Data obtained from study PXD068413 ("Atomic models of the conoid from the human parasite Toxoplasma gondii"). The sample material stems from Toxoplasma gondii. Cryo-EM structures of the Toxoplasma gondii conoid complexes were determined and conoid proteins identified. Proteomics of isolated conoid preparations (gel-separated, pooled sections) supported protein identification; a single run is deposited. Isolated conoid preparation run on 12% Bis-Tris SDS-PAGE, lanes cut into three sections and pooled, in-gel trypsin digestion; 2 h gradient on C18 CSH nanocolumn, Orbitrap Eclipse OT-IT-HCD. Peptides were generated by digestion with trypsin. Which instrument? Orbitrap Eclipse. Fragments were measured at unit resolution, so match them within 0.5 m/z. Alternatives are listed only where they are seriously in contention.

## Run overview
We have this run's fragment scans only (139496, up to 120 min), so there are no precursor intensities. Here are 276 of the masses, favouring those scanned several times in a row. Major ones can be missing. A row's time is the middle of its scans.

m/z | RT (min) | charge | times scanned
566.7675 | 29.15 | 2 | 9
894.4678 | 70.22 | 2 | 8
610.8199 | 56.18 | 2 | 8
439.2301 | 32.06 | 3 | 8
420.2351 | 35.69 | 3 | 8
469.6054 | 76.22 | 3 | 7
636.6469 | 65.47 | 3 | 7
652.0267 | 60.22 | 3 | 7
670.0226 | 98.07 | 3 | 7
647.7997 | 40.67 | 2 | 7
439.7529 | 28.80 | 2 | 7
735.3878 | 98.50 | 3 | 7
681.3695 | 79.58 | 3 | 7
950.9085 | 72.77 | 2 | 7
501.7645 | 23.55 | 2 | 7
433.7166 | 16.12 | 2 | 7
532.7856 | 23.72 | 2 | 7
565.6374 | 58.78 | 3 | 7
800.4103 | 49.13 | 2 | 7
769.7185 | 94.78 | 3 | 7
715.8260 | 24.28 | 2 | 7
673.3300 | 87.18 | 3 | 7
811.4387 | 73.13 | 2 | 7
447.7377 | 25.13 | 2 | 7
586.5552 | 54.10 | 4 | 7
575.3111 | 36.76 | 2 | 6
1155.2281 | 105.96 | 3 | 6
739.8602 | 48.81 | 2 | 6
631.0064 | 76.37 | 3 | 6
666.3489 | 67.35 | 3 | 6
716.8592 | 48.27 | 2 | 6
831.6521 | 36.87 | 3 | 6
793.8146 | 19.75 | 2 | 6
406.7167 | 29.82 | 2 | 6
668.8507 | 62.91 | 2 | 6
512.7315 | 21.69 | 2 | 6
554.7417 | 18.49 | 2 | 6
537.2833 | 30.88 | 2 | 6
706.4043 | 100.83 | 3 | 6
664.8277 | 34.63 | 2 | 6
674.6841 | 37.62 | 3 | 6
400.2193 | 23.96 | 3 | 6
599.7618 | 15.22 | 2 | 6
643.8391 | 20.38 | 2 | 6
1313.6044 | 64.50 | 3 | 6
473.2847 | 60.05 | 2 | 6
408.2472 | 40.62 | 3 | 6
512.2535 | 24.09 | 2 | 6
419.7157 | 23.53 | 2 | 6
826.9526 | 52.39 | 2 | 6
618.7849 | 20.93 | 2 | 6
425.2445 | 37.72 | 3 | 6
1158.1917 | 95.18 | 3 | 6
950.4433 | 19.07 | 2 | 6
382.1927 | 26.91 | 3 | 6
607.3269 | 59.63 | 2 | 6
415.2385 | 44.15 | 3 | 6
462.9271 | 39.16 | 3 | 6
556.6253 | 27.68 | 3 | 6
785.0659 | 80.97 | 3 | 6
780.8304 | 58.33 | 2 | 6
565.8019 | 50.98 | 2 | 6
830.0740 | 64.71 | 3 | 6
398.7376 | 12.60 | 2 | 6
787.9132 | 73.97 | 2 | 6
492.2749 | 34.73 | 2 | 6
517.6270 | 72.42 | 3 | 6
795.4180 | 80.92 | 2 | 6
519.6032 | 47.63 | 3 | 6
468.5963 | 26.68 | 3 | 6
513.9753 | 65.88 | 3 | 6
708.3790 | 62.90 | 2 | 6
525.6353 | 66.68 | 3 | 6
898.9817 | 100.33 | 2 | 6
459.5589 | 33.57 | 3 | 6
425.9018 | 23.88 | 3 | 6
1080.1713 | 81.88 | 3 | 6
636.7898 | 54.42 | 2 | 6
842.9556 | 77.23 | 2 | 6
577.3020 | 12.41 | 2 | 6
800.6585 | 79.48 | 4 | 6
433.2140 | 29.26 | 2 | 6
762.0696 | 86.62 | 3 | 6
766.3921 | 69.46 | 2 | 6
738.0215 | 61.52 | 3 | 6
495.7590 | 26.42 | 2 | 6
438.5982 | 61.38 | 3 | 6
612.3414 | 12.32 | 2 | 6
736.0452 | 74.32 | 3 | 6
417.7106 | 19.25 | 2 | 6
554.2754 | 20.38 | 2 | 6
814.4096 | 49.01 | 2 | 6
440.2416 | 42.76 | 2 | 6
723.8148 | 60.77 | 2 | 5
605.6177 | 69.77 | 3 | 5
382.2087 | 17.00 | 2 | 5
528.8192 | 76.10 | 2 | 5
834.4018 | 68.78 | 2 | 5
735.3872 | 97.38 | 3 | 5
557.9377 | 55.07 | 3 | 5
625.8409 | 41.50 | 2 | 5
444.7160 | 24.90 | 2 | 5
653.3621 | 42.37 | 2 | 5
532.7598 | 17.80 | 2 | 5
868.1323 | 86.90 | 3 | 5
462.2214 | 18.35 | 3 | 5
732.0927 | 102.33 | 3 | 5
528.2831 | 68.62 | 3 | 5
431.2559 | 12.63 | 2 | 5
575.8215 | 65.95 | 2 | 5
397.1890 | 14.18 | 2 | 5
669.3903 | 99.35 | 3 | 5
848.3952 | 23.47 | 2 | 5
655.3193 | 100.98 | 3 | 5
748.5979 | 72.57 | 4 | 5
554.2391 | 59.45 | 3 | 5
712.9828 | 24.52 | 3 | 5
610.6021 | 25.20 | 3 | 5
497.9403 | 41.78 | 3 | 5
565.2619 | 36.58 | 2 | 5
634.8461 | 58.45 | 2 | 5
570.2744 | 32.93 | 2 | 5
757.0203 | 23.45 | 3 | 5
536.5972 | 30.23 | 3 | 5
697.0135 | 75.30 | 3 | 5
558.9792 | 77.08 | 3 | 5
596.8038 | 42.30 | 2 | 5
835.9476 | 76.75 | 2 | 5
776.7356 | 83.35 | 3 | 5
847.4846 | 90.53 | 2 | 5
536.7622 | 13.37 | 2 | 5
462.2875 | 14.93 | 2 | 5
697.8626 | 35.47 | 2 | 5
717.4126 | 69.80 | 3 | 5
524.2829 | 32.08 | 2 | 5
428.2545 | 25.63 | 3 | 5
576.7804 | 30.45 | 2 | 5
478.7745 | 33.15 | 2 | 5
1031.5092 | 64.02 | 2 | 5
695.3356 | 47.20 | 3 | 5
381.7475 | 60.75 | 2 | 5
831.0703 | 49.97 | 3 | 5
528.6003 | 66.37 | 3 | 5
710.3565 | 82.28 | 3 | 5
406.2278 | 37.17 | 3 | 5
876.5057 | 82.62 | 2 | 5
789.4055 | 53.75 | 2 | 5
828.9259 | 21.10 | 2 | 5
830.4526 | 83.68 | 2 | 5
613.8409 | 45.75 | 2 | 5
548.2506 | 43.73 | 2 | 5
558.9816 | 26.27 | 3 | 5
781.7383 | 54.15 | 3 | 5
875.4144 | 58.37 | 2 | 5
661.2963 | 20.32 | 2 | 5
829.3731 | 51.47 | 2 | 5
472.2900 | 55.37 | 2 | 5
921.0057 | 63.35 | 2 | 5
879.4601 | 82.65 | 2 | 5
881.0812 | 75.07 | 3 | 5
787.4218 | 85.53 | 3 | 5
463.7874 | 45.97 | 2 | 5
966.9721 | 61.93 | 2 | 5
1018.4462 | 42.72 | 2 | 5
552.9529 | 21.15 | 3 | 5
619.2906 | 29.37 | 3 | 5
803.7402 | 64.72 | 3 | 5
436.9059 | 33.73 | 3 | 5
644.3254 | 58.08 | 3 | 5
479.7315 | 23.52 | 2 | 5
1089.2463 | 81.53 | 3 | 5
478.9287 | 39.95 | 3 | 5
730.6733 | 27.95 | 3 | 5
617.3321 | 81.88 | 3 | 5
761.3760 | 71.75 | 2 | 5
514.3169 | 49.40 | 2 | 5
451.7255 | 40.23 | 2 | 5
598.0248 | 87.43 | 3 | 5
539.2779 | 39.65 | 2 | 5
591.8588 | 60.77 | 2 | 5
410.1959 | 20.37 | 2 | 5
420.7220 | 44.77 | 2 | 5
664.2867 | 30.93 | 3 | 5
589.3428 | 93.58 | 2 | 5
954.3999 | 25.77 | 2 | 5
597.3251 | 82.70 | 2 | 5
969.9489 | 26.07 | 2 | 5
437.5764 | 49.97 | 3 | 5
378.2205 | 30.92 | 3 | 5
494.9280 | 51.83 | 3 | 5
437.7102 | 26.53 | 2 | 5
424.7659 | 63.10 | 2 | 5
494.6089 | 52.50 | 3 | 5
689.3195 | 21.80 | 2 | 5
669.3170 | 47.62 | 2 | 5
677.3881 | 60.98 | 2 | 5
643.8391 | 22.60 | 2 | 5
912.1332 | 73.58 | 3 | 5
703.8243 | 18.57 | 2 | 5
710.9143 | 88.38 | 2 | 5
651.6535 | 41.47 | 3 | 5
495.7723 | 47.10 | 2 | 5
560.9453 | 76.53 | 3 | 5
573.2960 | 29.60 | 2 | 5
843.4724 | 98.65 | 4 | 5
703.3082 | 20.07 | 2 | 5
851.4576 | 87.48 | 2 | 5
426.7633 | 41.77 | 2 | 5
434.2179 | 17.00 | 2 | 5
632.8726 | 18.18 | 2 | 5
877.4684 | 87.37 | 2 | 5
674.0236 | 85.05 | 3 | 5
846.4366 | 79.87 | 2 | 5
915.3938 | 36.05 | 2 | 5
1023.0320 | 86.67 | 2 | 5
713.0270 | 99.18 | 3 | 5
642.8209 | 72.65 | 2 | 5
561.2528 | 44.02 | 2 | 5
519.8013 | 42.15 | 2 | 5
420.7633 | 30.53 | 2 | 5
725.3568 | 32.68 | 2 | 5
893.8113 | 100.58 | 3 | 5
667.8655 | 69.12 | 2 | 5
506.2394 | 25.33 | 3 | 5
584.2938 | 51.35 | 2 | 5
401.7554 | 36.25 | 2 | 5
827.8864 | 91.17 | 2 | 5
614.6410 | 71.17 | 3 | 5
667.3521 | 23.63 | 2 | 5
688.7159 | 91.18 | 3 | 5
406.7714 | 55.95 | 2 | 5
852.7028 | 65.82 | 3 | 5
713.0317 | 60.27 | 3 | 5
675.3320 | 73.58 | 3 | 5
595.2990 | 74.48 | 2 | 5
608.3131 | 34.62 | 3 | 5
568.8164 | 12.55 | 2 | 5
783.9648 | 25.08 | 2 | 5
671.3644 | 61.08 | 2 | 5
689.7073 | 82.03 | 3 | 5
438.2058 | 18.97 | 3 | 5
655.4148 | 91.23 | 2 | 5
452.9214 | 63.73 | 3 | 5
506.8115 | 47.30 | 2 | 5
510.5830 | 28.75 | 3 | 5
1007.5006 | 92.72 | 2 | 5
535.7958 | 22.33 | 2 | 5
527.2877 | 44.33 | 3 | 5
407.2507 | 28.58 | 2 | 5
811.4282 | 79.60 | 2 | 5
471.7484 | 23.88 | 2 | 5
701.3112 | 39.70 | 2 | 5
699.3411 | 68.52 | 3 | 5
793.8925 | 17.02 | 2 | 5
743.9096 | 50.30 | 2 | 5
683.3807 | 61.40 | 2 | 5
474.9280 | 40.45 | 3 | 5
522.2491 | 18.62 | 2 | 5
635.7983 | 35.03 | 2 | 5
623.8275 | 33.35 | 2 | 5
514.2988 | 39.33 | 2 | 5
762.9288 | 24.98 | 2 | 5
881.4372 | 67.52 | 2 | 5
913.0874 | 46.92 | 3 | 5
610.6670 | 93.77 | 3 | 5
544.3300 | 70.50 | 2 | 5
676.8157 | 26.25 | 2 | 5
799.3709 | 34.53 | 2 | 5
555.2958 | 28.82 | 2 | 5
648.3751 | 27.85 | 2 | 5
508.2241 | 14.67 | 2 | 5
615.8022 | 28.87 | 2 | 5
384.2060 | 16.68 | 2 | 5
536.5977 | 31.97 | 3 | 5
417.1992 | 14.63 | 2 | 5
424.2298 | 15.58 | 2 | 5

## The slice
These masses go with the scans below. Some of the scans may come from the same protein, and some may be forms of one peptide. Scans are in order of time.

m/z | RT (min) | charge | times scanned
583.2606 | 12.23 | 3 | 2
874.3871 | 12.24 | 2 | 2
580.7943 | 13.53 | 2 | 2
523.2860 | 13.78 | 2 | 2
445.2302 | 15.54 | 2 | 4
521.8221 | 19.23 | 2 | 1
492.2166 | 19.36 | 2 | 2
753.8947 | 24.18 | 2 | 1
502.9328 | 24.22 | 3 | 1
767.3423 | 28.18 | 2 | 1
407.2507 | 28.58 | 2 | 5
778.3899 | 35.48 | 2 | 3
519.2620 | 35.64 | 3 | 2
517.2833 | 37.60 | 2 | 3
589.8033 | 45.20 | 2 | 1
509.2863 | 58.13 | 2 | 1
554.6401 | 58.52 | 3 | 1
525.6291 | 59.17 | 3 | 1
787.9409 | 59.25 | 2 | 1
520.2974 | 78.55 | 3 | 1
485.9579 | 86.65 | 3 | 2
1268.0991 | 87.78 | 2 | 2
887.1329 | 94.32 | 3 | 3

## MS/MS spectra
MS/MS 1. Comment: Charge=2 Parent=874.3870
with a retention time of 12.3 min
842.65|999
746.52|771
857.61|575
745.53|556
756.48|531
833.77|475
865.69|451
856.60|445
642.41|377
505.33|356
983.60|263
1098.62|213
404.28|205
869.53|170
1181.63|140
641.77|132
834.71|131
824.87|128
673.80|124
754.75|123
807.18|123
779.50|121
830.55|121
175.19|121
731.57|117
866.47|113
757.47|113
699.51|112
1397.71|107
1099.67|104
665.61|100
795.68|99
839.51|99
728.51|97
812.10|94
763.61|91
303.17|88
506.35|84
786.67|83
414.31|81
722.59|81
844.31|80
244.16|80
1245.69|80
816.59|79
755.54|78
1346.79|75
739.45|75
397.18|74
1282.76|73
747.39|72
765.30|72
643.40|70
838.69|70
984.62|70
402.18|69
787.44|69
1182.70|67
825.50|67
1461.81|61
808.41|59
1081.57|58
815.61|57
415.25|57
Annotated peaks: 756.48 -> y6 | 865.69 -> parent-H2O++ | 642.41 -> y5 | 505.33 -> y4 | 983.60 -> y8 | 1098.62 -> y9 | 404.28 -> y3 | 869.53 -> y7 | 673.80 -> y11++ | 175.19 -> y1 | 731.57 -> y12++ | 757.47 -> y6 M+1 | 1099.67 -> y9 M+1 | 795.68 -> y13++ | 303.17 -> y2 | 506.35 -> y4 M+1 | 722.59 -> y12-H2O++ | 1245.69 -> y10 | 1346.79 -> y11 | 739.45 -> y6-NH3 | 765.30 -> b7 | 643.40 -> y5 M+1 | 984.62 -> y8 M+1 | 402.18 -> b4 | 1461.81 -> y12 | 1081.57 -> y9-NH3
Proposed peptide: ASQDTM[Oxidation]DNINHTTQR, confident
From: Transmembrane protein (TGRH88_071140, A0A7J6K2Z6)

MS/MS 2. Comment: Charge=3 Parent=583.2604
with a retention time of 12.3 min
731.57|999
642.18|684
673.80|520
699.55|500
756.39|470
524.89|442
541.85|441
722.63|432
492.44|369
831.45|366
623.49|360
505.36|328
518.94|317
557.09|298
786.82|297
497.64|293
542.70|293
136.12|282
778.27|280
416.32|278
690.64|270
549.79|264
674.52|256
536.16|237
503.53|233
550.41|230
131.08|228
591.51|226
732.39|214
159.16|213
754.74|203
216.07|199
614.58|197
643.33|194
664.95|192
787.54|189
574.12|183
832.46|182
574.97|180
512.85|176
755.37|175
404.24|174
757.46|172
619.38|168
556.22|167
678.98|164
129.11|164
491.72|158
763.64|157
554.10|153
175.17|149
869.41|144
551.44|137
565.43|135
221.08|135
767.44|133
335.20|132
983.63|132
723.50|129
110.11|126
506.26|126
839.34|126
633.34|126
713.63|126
The same neutral mass as scan 1, at another charge and at about the same time. Recurring here: scan 1's y3, y4, y5, y6, y7, y8, y11++ and y12++.
Annotated peaks: 731.57 -> y12++ | 642.18 -> y5 | 673.80 -> y11++ | 756.39 -> y6 | 492.44 -> y8++ | 623.49 -> y10++ | 505.36 -> y4 | 549.79 -> y9++ | 131.08 -> a2 | 159.16 -> b2 | 643.33 -> y5 M+1 | 787.54 -> b14++ | 404.24 -> y3 | 757.46 -> y6 M+1 | 175.17 -> y1 | 869.41 -> y7 | 983.63 -> y8 | 110.11 -> imm(H) | 506.26 -> y4 M+1 | 839.34 -> y14++ | 633.34 -> b6-NH3
Proposed peptide: ASQDTM[Oxidation]DNINHTTQR, confident
From: Transmembrane protein (TGRH88_071140, A0A7J6K2Z6)

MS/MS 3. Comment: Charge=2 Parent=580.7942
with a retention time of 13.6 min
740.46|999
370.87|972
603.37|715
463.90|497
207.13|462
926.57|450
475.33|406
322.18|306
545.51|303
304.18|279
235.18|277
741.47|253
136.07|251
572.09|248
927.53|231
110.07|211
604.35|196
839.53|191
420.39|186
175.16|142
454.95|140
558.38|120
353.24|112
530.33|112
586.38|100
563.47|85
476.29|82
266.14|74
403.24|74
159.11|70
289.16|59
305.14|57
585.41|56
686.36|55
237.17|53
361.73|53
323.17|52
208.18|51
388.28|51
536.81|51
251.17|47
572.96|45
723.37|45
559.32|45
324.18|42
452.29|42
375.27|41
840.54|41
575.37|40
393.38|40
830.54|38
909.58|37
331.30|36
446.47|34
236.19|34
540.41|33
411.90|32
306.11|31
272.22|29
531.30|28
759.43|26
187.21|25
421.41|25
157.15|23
Annotated peaks: 740.46 -> y6 | 370.87 -> y6++ | 603.37 -> y5 | 463.90 -> y8++ | 207.13 -> a2 | 926.57 -> y8 | 475.33 -> y4 | 322.18 -> b3 | 545.51 -> y9++ | 304.18 -> b3-H2O | 235.18 -> b2 | 741.47 -> y6 M+1 | 136.07 -> imm(Y) | 572.09 -> parent-H2O++ | 927.53 -> y8 M+1 | 110.07 -> imm(H) | 604.35 -> y5 M+1 | 839.53 -> y7 | 420.39 -> y7++ | 175.16 -> y1 | 454.95 -> y8-H2O++ | 558.38 -> b5 | 530.33 -> a5 | 586.38 -> y5-NH3 | 476.29 -> y4 M+1 | 403.24 -> b4-H2O | 289.16 -> y2 | 585.41 -> y5-H2O | 686.36 -> b6 | 388.28 -> y3 | 723.37 -> y6-NH3 | 559.32 -> b5 M+1 | 840.54 -> y7 M+1 | 909.58 -> y8-NH3 | 540.41 -> b5-H2O | 272.22 -> y2-NH3 | 157.15 -> y1-H2O
Proposed peptide: AYSVHQSVNR, confident
From: Transmembrane protein (TGRH88_071140, A0A7J6K2Z6)

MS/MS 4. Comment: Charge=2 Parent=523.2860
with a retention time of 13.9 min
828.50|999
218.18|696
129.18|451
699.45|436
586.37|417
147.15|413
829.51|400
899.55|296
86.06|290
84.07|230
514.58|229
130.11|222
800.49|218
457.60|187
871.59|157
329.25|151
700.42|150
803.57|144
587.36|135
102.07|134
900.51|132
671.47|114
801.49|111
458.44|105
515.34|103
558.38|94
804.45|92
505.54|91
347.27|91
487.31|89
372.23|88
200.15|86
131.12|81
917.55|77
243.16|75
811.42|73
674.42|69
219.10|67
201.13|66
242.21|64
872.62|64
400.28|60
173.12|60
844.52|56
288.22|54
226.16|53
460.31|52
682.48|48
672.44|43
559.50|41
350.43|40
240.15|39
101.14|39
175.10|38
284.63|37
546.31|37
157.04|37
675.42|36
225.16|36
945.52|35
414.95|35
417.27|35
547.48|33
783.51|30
Annotated peaks: 828.50 -> b7 | 218.18 -> y2 | 129.18 -> a1 or y1-H2O | 699.45 -> b6 | 586.37 -> b5 | 147.15 -> y1 | 829.51 -> b7 M+1 | 899.55 -> b8 | 86.06 -> imm(L/I) | 514.58 -> parent-H2O++ | 800.49 -> a7 | 871.59 -> y8-H2O or a8 | 329.25 -> y3-H2O | 700.42 -> b6 M+1 | 587.36 -> b5 M+1 | 900.51 -> b8 M+1 | 671.47 -> a6 | 558.38 -> a5 | 347.27 -> y3 | 487.31 -> b4 | 372.23 -> a3 | 200.15 -> y2-H2O | 243.16 -> a2 | 811.42 -> b7-NH3 | 400.28 -> b3 | 460.31 -> y4 | 682.48 -> b6-NH3
Proposed peptide: RNESVLEAK, confident
From: Transmembrane protein (TGRH88_071140, A0A7J6K2Z6)

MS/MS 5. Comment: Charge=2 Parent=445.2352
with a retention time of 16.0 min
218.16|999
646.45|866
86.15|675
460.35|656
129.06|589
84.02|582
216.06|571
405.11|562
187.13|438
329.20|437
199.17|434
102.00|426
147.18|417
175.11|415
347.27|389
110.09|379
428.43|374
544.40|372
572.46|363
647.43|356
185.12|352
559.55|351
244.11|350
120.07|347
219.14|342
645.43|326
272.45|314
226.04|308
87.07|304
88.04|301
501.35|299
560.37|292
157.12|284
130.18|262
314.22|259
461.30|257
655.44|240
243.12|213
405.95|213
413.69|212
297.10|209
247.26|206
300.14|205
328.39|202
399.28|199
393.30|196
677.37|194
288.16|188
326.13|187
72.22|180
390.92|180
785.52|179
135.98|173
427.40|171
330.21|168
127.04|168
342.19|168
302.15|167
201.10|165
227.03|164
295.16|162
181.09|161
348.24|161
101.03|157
Compared with scan 4, this peptide measures about 156.10 Da lighter. Shared peaks include that scan's y1, y2, y3 and y4. Shifted by that mass: that scan's b3 to 244.11 (b2 here).
Annotated peaks: 218.16 -> y2 | 646.45 -> y6 | 86.15 -> imm(L/I) | 460.35 -> y4 | 147.18 -> y1 | 347.27 -> y3 | 647.43 -> y6 M+1 | 559.55 -> y5 | 244.11 -> b2 | 314.22 -> b3-NH3 | 461.30 -> y4 M+1 | 655.44 -> b6-NH3 | 72.22 -> imm(V)
Proposed peptide: NESVLEAK, confident
From: Transmembrane protein (TGRH88_071140, A0A7J6K2Z6)

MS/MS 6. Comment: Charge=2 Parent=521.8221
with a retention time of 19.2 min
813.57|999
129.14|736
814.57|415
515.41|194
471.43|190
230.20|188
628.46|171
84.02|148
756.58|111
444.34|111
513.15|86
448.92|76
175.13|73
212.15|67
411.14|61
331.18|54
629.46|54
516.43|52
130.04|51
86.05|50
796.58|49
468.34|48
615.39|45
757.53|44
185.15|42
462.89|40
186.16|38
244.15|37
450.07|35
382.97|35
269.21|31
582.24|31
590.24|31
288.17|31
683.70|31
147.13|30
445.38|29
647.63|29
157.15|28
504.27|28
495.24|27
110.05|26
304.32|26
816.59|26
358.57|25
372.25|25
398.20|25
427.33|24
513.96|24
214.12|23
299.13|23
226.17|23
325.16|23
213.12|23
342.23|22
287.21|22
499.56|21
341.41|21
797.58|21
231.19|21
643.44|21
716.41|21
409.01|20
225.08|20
Annotated peaks: 813.57 -> y8 | 814.57 -> y8 M+1 | 515.41 -> y5 | 471.43 -> y9++ | 230.20 -> b2 | 628.46 -> y6 | 756.58 -> y7 | 444.34 -> y4 | 513.15 -> parent-H2O++ | 175.13 -> y1 | 212.15 -> b2-H2O | 629.46 -> y6 M+1 | 516.43 -> y5 M+1 | 86.05 -> imm(L/I) | 757.53 -> y7 M+1 | 269.21 -> b3-H2O | 288.17 -> y2 | 445.38 -> y4 M+1 | 157.15 -> y1-H2O | 398.20 -> b4-NH3 | 427.33 -> y4-NH3 | 287.21 -> b3
Proposed peptide: TKGQLAGVLR, confident
From: Transmembrane protein (TGRH88_071140, A0A7J6K2Z6)

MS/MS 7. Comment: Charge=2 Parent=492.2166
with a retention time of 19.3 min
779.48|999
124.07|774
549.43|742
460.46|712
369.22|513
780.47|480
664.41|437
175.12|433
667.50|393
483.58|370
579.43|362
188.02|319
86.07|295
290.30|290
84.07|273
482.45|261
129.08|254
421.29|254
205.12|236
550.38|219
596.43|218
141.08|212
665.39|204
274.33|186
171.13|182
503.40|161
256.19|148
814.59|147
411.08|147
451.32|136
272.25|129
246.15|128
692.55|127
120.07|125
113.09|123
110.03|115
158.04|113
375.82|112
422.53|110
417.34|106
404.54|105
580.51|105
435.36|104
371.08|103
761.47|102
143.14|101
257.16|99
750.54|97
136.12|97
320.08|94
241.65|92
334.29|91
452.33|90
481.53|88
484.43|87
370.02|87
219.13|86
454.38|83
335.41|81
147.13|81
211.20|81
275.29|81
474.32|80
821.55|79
Annotated peaks: 779.48 -> y7 | 549.43 -> y5 | 780.47 -> y7 M+1 | 664.41 -> y6 | 175.12 -> y1 | 483.58 -> parent-H2O++ | 421.29 -> y3 | 205.12 -> b2 | 550.38 -> y5 M+1 | 665.39 -> y6 M+1 | 274.33 -> y2 | 256.19 -> y2-H2O | 120.07 -> imm(F) | 320.08 -> b3
Proposed peptide: GM[Oxidation]DDGAFVR, confident
From: Transmembrane protein (TGRH88_071140, A0A7J6K2Z6)

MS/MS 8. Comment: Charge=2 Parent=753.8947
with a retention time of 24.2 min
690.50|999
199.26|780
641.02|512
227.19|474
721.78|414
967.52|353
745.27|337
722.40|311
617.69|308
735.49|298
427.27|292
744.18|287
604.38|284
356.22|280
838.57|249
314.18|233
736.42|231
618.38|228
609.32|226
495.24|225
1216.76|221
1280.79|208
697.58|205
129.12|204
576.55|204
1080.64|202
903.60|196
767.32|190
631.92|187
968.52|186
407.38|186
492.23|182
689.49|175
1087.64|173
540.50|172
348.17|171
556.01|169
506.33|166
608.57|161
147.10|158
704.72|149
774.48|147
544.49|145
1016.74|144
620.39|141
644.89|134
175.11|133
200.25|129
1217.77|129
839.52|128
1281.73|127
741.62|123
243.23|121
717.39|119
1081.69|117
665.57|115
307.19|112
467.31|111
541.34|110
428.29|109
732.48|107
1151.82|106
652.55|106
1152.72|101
Annotated peaks: 199.26 -> a2 | 641.02 -> y12++ | 227.19 -> b2 | 967.52 -> y9 | 745.27 -> parent-H2O++ | 722.40 -> b7-H2O | 427.27 -> b4 | 356.22 -> b3 | 838.57 -> y8 | 1280.79 -> y12 | 697.58 -> y13++ | 129.12 -> y1-H2O | 576.55 -> y11++ | 1080.64 -> y10 | 767.32 -> y7 | 968.52 -> y9 M+1 | 492.23 -> y5 | 540.50 -> b5 | 348.17 -> y3 | 147.10 -> y1 | 620.39 -> y6 | 839.52 -> y8 M+1 | 1281.73 -> y12 M+1 | 1081.69 -> y10 M+1 | 428.29 -> b4 M+1
Proposed peptide: LIEALEAM[Oxidation]KGSNSK, confident
From: Transmembrane protein (TGRH88_071140, A0A7J6K2Z6)

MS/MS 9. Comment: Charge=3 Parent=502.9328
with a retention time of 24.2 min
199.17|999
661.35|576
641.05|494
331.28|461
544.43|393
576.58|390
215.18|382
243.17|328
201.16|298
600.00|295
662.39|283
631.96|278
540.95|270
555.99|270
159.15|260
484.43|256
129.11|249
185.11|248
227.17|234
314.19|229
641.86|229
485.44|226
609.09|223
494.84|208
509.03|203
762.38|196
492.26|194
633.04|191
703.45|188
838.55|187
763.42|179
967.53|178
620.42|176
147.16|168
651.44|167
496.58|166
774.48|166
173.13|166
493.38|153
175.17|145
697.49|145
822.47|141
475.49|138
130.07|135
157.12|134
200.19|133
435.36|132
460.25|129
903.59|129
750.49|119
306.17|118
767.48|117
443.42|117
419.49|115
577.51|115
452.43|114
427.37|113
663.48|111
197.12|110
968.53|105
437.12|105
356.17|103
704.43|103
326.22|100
Same neutral mass as scan 8, at another charge and at about the same time. Shared peaks include scan 8's y5, y6, y7, y8, y9, y11++, y12++ and y13++.
Annotated peaks: 199.17 -> a2 | 641.05 -> y12++ | 576.58 -> y11++ | 540.95 -> y10++ | 484.43 -> y9++ | 129.11 -> y1-H2O | 227.17 -> b2 | 492.26 -> y5 | 838.55 -> y8 | 967.53 -> y9 | 620.42 -> y6 | 147.16 -> y1 | 651.44 -> b6-H2O | 697.49 -> y13++ | 435.36 -> y4 or b8-H2O++ | 767.48 -> y7 | 427.37 -> b4 | 968.53 -> y9 M+1 | 356.17 -> b3
Proposed peptide: LIEALEAM[Oxidation]KGSNSK, confident
From: Transmembrane protein (TGRH88_071140, A0A7J6K2Z6)

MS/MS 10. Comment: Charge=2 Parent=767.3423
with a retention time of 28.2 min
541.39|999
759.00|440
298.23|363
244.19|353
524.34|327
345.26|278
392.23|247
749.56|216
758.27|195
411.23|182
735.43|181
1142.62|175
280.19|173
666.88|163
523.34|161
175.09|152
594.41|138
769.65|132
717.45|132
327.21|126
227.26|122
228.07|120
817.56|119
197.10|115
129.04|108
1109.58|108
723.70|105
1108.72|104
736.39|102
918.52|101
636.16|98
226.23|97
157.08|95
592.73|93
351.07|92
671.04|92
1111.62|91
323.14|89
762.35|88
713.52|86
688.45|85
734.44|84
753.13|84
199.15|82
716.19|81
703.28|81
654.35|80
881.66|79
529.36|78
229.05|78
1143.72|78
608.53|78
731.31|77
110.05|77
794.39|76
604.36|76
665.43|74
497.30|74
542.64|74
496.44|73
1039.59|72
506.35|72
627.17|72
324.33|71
Annotated peaks: 541.39 -> b4-H2O | 392.23 -> y3 | 758.27 -> parent-H2O++ | 1142.62 -> b9 | 175.09 -> y1 | 717.45 -> y6 | 817.56 -> b6 | 688.45 -> b5 | 1143.72 -> b9 M+1
Proposed peptide: REWSEEPIDC[Carbamidomethyl]GR, probable
From: Transmembrane protein (TGRH88_071140, A0A7J6K2Z6)

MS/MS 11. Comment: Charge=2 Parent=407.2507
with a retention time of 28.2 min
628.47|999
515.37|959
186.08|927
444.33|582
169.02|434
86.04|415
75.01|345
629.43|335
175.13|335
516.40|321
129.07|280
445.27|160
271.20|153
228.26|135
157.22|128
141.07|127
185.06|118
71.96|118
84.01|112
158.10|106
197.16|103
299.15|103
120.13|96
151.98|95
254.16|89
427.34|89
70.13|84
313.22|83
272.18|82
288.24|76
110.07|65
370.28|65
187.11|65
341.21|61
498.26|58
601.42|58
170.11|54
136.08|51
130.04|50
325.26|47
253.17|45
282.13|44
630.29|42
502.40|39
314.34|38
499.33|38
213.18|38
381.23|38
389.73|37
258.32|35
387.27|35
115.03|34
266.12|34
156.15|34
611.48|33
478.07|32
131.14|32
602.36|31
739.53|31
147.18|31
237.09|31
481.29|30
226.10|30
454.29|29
Relative to scan 6, the neutral mass is about 229.14 Da lighter. Shared peaks include scan 6's y1, y2, y4, y5 and y6.
Annotated peaks: 628.47 -> y6 | 515.37 -> y5 | 186.08 -> b2 | 444.33 -> y4 | 169.02 -> b2-NH3 | 86.04 -> imm(L/I) | 629.43 -> y6 M+1 | 175.13 -> y1 | 516.40 -> y5 M+1 | 445.27 -> y4 M+1 | 271.20 -> a3 or y2-NH3 | 157.22 -> y1-H2O | 71.96 -> imm(V) | 299.15 -> b3 | 427.34 -> b5 | 288.24 -> y2 | 282.13 -> b3-NH3 | 387.27 -> y3 | 739.53 -> y7-NH3
Proposed peptide: GQLAGVLR, confident
From: Transmembrane protein (TGRH88_071140, A0A7J6K2Z6)

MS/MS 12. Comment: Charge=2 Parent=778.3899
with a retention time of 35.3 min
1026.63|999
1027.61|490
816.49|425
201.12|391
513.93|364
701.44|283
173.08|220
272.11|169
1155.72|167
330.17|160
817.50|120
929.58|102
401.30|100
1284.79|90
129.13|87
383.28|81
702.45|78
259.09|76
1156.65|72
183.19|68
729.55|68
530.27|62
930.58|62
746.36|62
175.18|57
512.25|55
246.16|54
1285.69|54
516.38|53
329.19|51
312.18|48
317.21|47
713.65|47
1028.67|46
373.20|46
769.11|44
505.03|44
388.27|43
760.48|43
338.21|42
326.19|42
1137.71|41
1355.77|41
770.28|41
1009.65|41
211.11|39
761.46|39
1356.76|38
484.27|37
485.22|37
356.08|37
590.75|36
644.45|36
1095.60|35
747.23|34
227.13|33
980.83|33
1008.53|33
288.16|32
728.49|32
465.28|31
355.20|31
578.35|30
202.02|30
Annotated peaks: 1026.63 -> y10 | 1027.61 -> y10 M+1 | 816.49 -> y8 | 201.12 -> b2 | 513.93 -> y10++ | 701.44 -> y7 | 173.08 -> a2 | 272.11 -> b3 | 1155.72 -> y11 | 817.50 -> y8 M+1 | 929.58 -> y9 | 401.30 -> b4 | 1284.79 -> y12 | 383.28 -> b4-H2O | 702.45 -> y7 M+1 | 1156.65 -> y11 M+1 | 183.19 -> b2-H2O | 530.27 -> b5 | 930.58 -> y9 M+1 | 175.18 -> y1 | 512.25 -> b5-H2O | 246.16 -> y2 | 1285.69 -> y12 M+1 | 516.38 -> y5 | 317.21 -> y3 | 373.20 -> a4 | 388.27 -> y4 | 1137.71 -> y11-H2O | 1355.77 -> y13 | 1009.65 -> y10-NH3 | 1356.76 -> y13 M+1 | 644.45 -> y6 | 1008.53 -> y10-H2O | 465.28 -> y9++ | 578.35 -> y11++
Proposed peptide: SLAEEPLDGQQAAAR, confident
From: Transmembrane protein (TGRH88_071140, A0A7J6K2Z6)

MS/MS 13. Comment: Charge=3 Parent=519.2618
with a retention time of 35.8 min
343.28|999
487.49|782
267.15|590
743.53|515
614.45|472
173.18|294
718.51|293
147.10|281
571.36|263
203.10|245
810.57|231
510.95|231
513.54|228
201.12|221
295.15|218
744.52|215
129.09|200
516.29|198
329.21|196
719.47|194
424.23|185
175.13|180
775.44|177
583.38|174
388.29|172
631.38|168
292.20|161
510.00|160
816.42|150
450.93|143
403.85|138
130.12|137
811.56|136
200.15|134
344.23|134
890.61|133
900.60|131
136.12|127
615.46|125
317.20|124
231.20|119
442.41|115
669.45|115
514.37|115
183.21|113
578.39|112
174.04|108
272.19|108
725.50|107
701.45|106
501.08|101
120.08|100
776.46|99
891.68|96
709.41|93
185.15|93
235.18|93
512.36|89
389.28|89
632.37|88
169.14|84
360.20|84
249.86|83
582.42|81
Same neutral mass as scan 12, in a different charge state and at about the same time. Shared peaks include that scan's b3, y1, y3, y4, y5, y7, y8 and y11++.
Annotated peaks: 173.18 -> a2 | 201.12 -> b2 | 516.29 -> y5 | 175.13 -> y1 | 388.29 -> y4 | 816.42 -> y8 | 317.20 -> y3 | 183.21 -> b2-H2O | 578.39 -> y11++ | 272.19 -> b3 | 701.45 -> y7
Proposed peptide: SLAEEPLDGQQAAAR, probable
From: Transmembrane protein (TGRH88_071140, A0A7J6K2Z6)

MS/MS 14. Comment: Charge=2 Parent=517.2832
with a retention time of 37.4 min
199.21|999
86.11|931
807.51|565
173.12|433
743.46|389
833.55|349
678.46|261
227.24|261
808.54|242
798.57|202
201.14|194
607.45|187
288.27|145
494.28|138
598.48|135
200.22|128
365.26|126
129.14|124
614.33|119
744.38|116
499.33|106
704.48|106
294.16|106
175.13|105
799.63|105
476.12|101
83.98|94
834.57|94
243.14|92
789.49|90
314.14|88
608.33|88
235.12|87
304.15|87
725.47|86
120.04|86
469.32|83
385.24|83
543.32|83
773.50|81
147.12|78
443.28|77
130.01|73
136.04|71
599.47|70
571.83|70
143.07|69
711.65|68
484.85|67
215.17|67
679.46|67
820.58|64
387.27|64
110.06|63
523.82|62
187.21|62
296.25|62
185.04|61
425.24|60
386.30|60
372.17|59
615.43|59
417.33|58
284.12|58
Compared with scan 8, the neutral mass is about 473.22 Da lighter. Recurring here: scan 8's b2 and y1. Shifted by that mass: scan 8's y7 to 294.16 (y2 here), y8 to 365.26 (y3 here), y9 to 494.28 (y4 here), y10 to 607.45 (y5 here), y12 to 807.51 (y7 here).
Annotated peaks: 199.21 -> a2 | 807.51 -> y7 | 678.46 -> y6 | 227.24 -> b2 | 808.54 -> y7 M+1 | 607.45 -> y5 | 494.28 -> y4 | 365.26 -> y3 | 129.14 -> y1-H2O | 294.16 -> y2 | 789.49 -> y7-H2O | 608.33 -> y5 M+1 | 304.15 -> y5++ | 147.12 -> y1 | 679.46 -> y6 M+1
Proposed peptide: LIEALEAM[Oxidation]K, confident
From: Transmembrane protein (TGRH88_071140, A0A7J6K2Z6)

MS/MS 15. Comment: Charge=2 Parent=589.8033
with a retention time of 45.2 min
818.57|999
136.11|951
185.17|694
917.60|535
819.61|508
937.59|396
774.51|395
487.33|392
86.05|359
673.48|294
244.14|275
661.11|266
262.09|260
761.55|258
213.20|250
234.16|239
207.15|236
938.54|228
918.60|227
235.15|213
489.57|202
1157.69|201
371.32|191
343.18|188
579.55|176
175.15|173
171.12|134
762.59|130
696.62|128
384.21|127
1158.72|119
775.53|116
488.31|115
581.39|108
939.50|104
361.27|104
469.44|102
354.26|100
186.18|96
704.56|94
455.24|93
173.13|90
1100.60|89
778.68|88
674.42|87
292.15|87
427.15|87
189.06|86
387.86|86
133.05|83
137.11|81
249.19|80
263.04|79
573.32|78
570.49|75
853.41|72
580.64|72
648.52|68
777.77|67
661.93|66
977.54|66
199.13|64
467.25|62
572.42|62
Annotated peaks: 818.57 -> y8 | 136.11 -> imm(Y) | 917.60 -> y9 | 819.61 -> y8 M+1 | 86.05 -> imm(L/I) | 244.14 -> b2-H2O | 262.09 -> b2 | 761.55 -> y7 | 234.16 -> a2 | 918.60 -> y9 M+1 | 371.32 -> y3 | 343.18 -> b3-H2O | 175.15 -> y1 | 762.59 -> y7 M+1 | 361.27 -> b3 | 354.26 -> y3-NH3 | 704.56 -> y6 | 133.05 -> a1 | 467.25 -> y4-NH3
Proposed peptide: C[Carbamidomethyl]TVGGGYLPVR, confident
From: Transmembrane protein (TGRH88_071140, A0A7J6K2Z6)

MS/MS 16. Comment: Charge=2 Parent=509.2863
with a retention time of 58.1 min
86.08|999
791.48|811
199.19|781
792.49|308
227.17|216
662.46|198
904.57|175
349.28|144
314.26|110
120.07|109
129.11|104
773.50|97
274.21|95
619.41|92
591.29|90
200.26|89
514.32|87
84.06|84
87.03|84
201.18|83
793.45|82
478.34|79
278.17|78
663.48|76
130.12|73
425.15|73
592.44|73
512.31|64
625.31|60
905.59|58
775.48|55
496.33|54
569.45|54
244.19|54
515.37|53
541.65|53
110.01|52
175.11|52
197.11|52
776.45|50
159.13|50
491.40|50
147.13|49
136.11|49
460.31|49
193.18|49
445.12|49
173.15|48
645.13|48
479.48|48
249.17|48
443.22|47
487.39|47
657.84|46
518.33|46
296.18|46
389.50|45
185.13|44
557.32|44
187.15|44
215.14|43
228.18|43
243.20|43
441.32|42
Against scan 14, the neutral mass is about 15.99 Da lighter. Recurring here: scan 14's b2 and y1. Shifted by that mass: scan 14's y2 to 278.17, y3 to 349.28, y4 to 478.34, y5 to 591.29, y6 to 662.46.
Annotated peaks: 791.48 -> y7 | 199.19 -> a2 | 792.49 -> y7 M+1 | 227.17 -> b2 | 662.46 -> y6 | 904.57 -> y8 | 349.28 -> y3 | 129.11 -> y1-H2O | 773.50 -> y7-H2O | 591.29 -> y5 | 478.34 -> y4 | 278.17 -> y2 | 663.48 -> y6 M+1 | 905.59 -> y8 M+1 | 147.13 -> y1 | 460.31 -> y4-H2O
Proposed peptide: LIEALEAMK, confident
From: Transmembrane protein (TGRH88_071140, A0A7J6K2Z6)

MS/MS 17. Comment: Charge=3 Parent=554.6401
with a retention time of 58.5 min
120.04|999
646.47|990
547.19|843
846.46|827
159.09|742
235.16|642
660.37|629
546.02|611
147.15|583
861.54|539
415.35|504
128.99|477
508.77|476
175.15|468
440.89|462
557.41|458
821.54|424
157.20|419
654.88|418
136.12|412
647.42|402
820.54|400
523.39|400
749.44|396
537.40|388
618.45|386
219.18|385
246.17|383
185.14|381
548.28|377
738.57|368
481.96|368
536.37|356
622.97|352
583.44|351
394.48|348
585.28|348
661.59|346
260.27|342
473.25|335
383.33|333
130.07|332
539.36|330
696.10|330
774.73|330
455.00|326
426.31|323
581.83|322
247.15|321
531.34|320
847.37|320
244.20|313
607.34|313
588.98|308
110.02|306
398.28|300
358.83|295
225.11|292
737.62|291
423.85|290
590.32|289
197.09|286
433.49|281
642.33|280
Annotated peaks: 120.04 -> imm(F) | 646.47 -> b6 | 147.15 -> y1 | 508.77 -> y10++ | 647.42 -> b6 M+1 | 820.54 -> y8 | 749.44 -> y7 | 246.17 -> y2 | 244.20 -> b2 | 225.11 -> b4++
Proposed peptide: SRGFVVPVADM[Oxidation]VAAVK, confident
From: Transmembrane protein (TGRH88_071140, A0A7J6K2Z6)

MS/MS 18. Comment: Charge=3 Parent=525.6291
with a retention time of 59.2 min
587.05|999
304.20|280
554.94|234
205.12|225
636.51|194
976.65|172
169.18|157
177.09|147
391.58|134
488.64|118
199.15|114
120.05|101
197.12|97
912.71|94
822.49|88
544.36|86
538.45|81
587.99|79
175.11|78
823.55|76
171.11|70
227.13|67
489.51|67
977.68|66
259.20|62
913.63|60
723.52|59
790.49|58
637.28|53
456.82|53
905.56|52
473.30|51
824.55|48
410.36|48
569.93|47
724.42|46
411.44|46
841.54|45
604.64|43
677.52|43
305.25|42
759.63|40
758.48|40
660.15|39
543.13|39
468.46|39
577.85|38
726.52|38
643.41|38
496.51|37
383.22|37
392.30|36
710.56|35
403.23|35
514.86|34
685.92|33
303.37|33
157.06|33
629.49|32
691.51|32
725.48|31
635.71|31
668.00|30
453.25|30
Annotated peaks: 587.05 -> y11++ | 304.20 -> b3 | 205.12 -> b2 | 636.51 -> y12++ | 976.65 -> y9 | 177.09 -> a2 | 391.58 -> y11+++ | 488.64 -> y9++ | 120.05 -> imm(F) | 544.36 -> y5 | 538.45 -> y10++ | 175.11 -> y1 | 977.68 -> y9 M+1 | 790.49 -> y7 | 905.56 -> y8 | 473.30 -> y4 | 759.63 -> y14++ | 643.41 -> y6 | 403.23 -> b4 | 685.92 -> y13++ | 303.37 -> y2 | 453.25 -> y8++
Proposed peptide: GFVVPVADM[Oxidation]VAAVKR, confident
From: Transmembrane protein (TGRH88_071140, A0A7J6K2Z6)

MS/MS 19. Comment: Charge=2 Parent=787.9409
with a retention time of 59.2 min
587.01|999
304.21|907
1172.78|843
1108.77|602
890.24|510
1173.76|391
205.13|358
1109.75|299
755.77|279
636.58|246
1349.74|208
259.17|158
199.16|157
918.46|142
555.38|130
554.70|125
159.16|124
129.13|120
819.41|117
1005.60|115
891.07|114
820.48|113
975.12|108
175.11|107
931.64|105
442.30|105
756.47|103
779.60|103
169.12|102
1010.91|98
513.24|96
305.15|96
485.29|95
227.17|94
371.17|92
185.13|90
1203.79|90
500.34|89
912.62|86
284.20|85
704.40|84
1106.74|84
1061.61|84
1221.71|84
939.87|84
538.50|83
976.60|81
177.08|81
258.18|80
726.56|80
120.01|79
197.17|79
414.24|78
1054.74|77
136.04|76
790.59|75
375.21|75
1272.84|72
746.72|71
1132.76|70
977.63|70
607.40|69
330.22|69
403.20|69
The same neutral mass as scan 18, in a different charge state and at about the same time. The peaks in common include scan 18's b3, b4, y1, y7, y9, y10++, y11++ and y12++.
Annotated peaks: 587.01 -> y11++ | 304.21 -> b3 | 1172.78 -> y11 | 1173.76 -> y11 M+1 | 205.13 -> b2 | 636.58 -> y12++ | 175.11 -> y1 | 500.34 -> b5 | 538.50 -> y10++ | 976.60 -> y9 | 177.08 -> a2 | 120.01 -> imm(F) | 790.59 -> y7 | 375.21 -> a4 | 1272.84 -> b13 | 403.20 -> b4
Proposed peptide: GFVVPVADM[Oxidation]VAAVKR, confident
From: Transmembrane protein (TGRH88_071140, A0A7J6K2Z6)

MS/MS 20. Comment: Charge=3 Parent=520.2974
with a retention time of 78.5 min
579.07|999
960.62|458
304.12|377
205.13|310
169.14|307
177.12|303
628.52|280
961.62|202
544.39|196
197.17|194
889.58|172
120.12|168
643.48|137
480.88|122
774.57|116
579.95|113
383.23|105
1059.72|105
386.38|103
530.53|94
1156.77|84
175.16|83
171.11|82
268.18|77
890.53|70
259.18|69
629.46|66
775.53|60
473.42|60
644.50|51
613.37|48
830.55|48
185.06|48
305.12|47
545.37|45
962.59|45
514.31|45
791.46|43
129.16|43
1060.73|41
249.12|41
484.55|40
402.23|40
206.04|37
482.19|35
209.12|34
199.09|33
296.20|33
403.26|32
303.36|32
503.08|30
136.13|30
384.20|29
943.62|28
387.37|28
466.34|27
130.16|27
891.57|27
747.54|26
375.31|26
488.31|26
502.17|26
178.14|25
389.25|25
Relative to scan 18, this peptide measures about 16.00 Da lighter. Recurring here: scan 18's b2, b3, y1, y2, y4, y5 and y6. Shifted by that mass, divided by the ion's charge: scan 18's y7 to 774.57, y8 to 889.58, y9 to 960.62, y9++ to 480.88, y10++ to 530.53.
Annotated peaks: 579.07 -> y11++ | 960.62 -> y9 | 304.12 -> b3 | 205.13 -> b2 | 177.12 -> a2 | 628.52 -> y12++ | 961.62 -> y9 M+1 | 544.39 -> y5 | 889.58 -> y8 | 120.12 -> imm(F) | 643.48 -> y6 | 480.88 -> y9++ | 774.57 -> y7 | 1059.72 -> y10 | 386.38 -> y11+++ | 530.53 -> y10++ | 1156.77 -> y11 | 175.16 -> y1 | 890.53 -> y8 M+1 | 775.53 -> y7 M+1 | 473.42 -> y4 | 644.50 -> y6 M+1 | 545.37 -> y5 M+1 | 1060.73 -> y10 M+1 | 303.36 -> y2 | 375.31 -> a4
Proposed peptide: GFVVPVADMVAAVKR, confident
From: Transmembrane protein (TGRH88_071140, A0A7J6K2Z6)

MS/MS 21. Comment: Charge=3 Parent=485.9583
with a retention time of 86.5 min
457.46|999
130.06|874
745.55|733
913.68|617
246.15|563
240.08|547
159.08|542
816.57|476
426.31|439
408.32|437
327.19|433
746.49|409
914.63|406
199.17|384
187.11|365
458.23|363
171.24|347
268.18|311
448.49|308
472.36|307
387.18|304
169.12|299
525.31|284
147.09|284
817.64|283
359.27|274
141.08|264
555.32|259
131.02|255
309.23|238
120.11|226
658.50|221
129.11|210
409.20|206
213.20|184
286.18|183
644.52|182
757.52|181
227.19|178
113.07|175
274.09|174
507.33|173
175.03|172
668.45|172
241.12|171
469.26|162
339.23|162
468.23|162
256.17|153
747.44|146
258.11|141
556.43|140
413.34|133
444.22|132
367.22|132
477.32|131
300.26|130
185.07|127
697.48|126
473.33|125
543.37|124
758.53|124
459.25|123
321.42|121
Annotated peaks: 457.46 -> y8++ | 745.55 -> y6 | 913.68 -> y8 | 246.15 -> y2 | 816.57 -> y7 | 746.49 -> y6 M+1 | 914.63 -> y8 M+1 | 472.36 -> y4 | 525.31 -> b6-H2O | 147.09 -> y1 | 817.64 -> y7 M+1 | 359.27 -> y3 | 141.08 -> b2-H2O | 658.50 -> y5 | 129.11 -> y1-H2O | 339.23 -> b4-H2O | 258.11 -> b3 | 444.22 -> b5 | 473.33 -> y4 M+1 | 543.37 -> b6
Proposed peptide: GTVVSVPASWLIVK, confident
From: Transmembrane protein (TGRH88_071140, A0A7J6K2Z6)

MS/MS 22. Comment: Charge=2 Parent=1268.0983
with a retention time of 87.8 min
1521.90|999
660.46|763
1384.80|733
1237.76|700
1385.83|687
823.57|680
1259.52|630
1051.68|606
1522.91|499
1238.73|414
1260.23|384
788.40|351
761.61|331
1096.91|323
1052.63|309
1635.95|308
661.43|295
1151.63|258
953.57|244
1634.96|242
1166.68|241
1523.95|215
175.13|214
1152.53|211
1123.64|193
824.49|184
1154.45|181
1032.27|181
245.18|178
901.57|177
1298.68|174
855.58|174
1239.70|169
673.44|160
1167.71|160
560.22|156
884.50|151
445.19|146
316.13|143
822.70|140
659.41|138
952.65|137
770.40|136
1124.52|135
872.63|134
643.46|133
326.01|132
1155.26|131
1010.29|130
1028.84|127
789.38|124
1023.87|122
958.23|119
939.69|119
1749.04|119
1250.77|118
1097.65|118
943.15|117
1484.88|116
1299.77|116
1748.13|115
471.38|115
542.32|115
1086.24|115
Annotated peaks: 1521.90 -> y13 | 660.46 -> y6 | 1384.80 -> y12 | 1237.76 -> y11 | 1385.83 -> y12 M+1 | 823.57 -> y7 | 1259.52 -> parent-H2O++ | 1051.68 -> y9 | 1522.91 -> y13 M+1 | 1238.73 -> y11 M+1 | 788.40 -> b7 | 761.61 -> y13++ | 1096.91 -> y19++ | 1052.63 -> y9 M+1 | 661.43 -> y6 M+1 | 1151.63 -> b10 | 1634.96 -> y14 | 1166.68 -> y10 | 175.13 -> y1 | 1152.53 -> b10 M+1 | 1123.64 -> a10 | 824.49 -> y7 M+1 | 1154.45 -> y20++ | 1032.27 -> y18++ | 245.18 -> y2-NH3 | 901.57 -> b8 | 1298.68 -> b11 | 1167.71 -> y10 M+1 | 884.50 -> b8-NH3 | 316.13 -> a3 | 659.41 -> b6 | 952.65 -> y8 | 770.40 -> b7-H2O | 643.46 -> y6-NH3 | 789.38 -> b7 M+1 | 1749.04 -> y15 M+1 | 1484.88 -> b13 | 1299.77 -> b11 M+1 | 1748.13 -> y15
Proposed peptide: EVDEGEELLHFADVEYPTSISR, confident
From: Transmembrane protein (TGRH88_071140, A0A7J6K2Z6)

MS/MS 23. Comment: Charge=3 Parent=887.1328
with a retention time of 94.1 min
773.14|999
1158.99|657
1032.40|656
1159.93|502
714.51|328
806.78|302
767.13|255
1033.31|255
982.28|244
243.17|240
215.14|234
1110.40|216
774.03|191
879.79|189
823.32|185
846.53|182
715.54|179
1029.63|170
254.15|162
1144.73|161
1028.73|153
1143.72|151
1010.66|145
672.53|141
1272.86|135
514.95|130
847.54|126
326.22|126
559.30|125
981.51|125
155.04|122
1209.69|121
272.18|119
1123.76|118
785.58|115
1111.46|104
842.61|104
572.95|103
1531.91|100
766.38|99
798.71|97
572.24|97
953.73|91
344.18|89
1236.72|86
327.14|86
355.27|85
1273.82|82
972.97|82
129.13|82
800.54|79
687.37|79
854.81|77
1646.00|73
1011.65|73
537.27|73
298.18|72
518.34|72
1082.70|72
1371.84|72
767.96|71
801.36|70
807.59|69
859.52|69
Annotated peaks: 773.14 -> y21+++ | 1158.99 -> y21++ | 1032.40 -> y18++ | 714.51 -> y6 | 806.78 -> y22+++ | 243.17 -> b2 | 215.14 -> a2 | 1110.40 -> y20++ | 879.79 -> y15++ | 823.32 -> y14++ | 715.54 -> y6 M+1 | 254.15 -> y2-H2O | 1028.73 -> y9 | 1143.72 -> y10 | 1010.66 -> y9-H2O | 1272.86 -> y11 | 514.95 -> y9++ | 326.22 -> b3-H2O | 981.51 -> y17++ | 272.18 -> y2 | 842.61 -> y7 | 1531.91 -> y13 | 766.38 -> y13++ | 344.18 -> b3 | 1273.82 -> y11 M+1 | 518.34 -> y4 | 1371.84 -> y12
Proposed peptide: ELTPGVTGFILC[Carbamidomethyl]VEN[Deamidated]GEKPVFVPR, confident
From: Transmembrane protein (TGRH88_071140, A0A7J6K2Z6)

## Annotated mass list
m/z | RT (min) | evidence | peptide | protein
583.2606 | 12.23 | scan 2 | ASQDTM[Oxidation]DNINHTTQR | Transmembrane protein (A0A7J6K2Z6)
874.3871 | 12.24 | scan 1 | ASQDTM[Oxidation]DNINHTTQR | Transmembrane protein (A0A7J6K2Z6)
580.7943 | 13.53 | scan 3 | AYSVHQSVNR | Transmembrane protein (A0A7J6K2Z6)
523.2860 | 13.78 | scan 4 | RNESVLEAK | Transmembrane protein (A0A7J6K2Z6)
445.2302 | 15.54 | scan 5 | NESVLEAK | Transmembrane protein (A0A7J6K2Z6)
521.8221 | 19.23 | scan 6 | TKGQLAGVLR | Transmembrane protein (A0A7J6K2Z6)
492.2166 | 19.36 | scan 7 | GM[Oxidation]DDGAFVR | Transmembrane protein (A0A7J6K2Z6)
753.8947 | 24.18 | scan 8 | LIEALEAM[Oxidation]KGSNSK | Transmembrane protein (A0A7J6K2Z6)
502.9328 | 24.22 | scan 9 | LIEALEAM[Oxidation]KGSNSK | Transmembrane protein (A0A7J6K2Z6)
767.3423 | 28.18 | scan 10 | REWSEEPIDC[Carbamidomethyl]GR | Transmembrane protein (A0A7J6K2Z6)
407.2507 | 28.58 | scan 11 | GQLAGVLR | Transmembrane protein (A0A7J6K2Z6)
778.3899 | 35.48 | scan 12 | SLAEEPLDGQQAAAR | Transmembrane protein (A0A7J6K2Z6)
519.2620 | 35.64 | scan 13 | SLAEEPLDGQQAAAR | Transmembrane protein (A0A7J6K2Z6)
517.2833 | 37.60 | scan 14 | LIEALEAM[Oxidation]K | Transmembrane protein (A0A7J6K2Z6)
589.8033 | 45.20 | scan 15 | C[Carbamidomethyl]TVGGGYLPVR | Transmembrane protein (A0A7J6K2Z6)
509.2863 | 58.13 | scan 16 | LIEALEAMK | Transmembrane protein (A0A7J6K2Z6)
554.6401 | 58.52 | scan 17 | SRGFVVPVADM[Oxidation]VAAVK | Transmembrane protein (A0A7J6K2Z6)
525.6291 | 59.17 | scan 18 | GFVVPVADM[Oxidation]VAAVKR | Transmembrane protein (A0A7J6K2Z6)
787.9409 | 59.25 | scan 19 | GFVVPVADM[Oxidation]VAAVKR | Transmembrane protein (A0A7J6K2Z6)
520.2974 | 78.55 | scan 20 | GFVVPVADMVAAVKR | Transmembrane protein (A0A7J6K2Z6)
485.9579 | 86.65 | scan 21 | GTVVSVPASWLIVK | Transmembrane protein (A0A7J6K2Z6)
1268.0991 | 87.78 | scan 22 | EVDEGEELLHFADVEYPTSISR | Transmembrane protein (A0A7J6K2Z6)
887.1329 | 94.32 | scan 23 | ELTPGVTGFILC[Carbamidomethyl]VEN[Deamidated]GEKPVFVPR | Transmembrane protein (A0A7J6K2Z6)

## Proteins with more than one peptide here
- Scans 1, 2, 3, 4, 5, 6, 7, 8, 9, 10, 11, 12, 13, 14, 15, 16, 17, 18, 19, 20, 21, 22 and 23: 17 peptides of Transmembrane protein (TGRH88_071140, A0A7J6K2Z6). These scans cover residues 336-350, 354-362, 382-405, 465-479, 485-523, 528-563, 569-592, 625-633 and 640-649 of its 916 residues.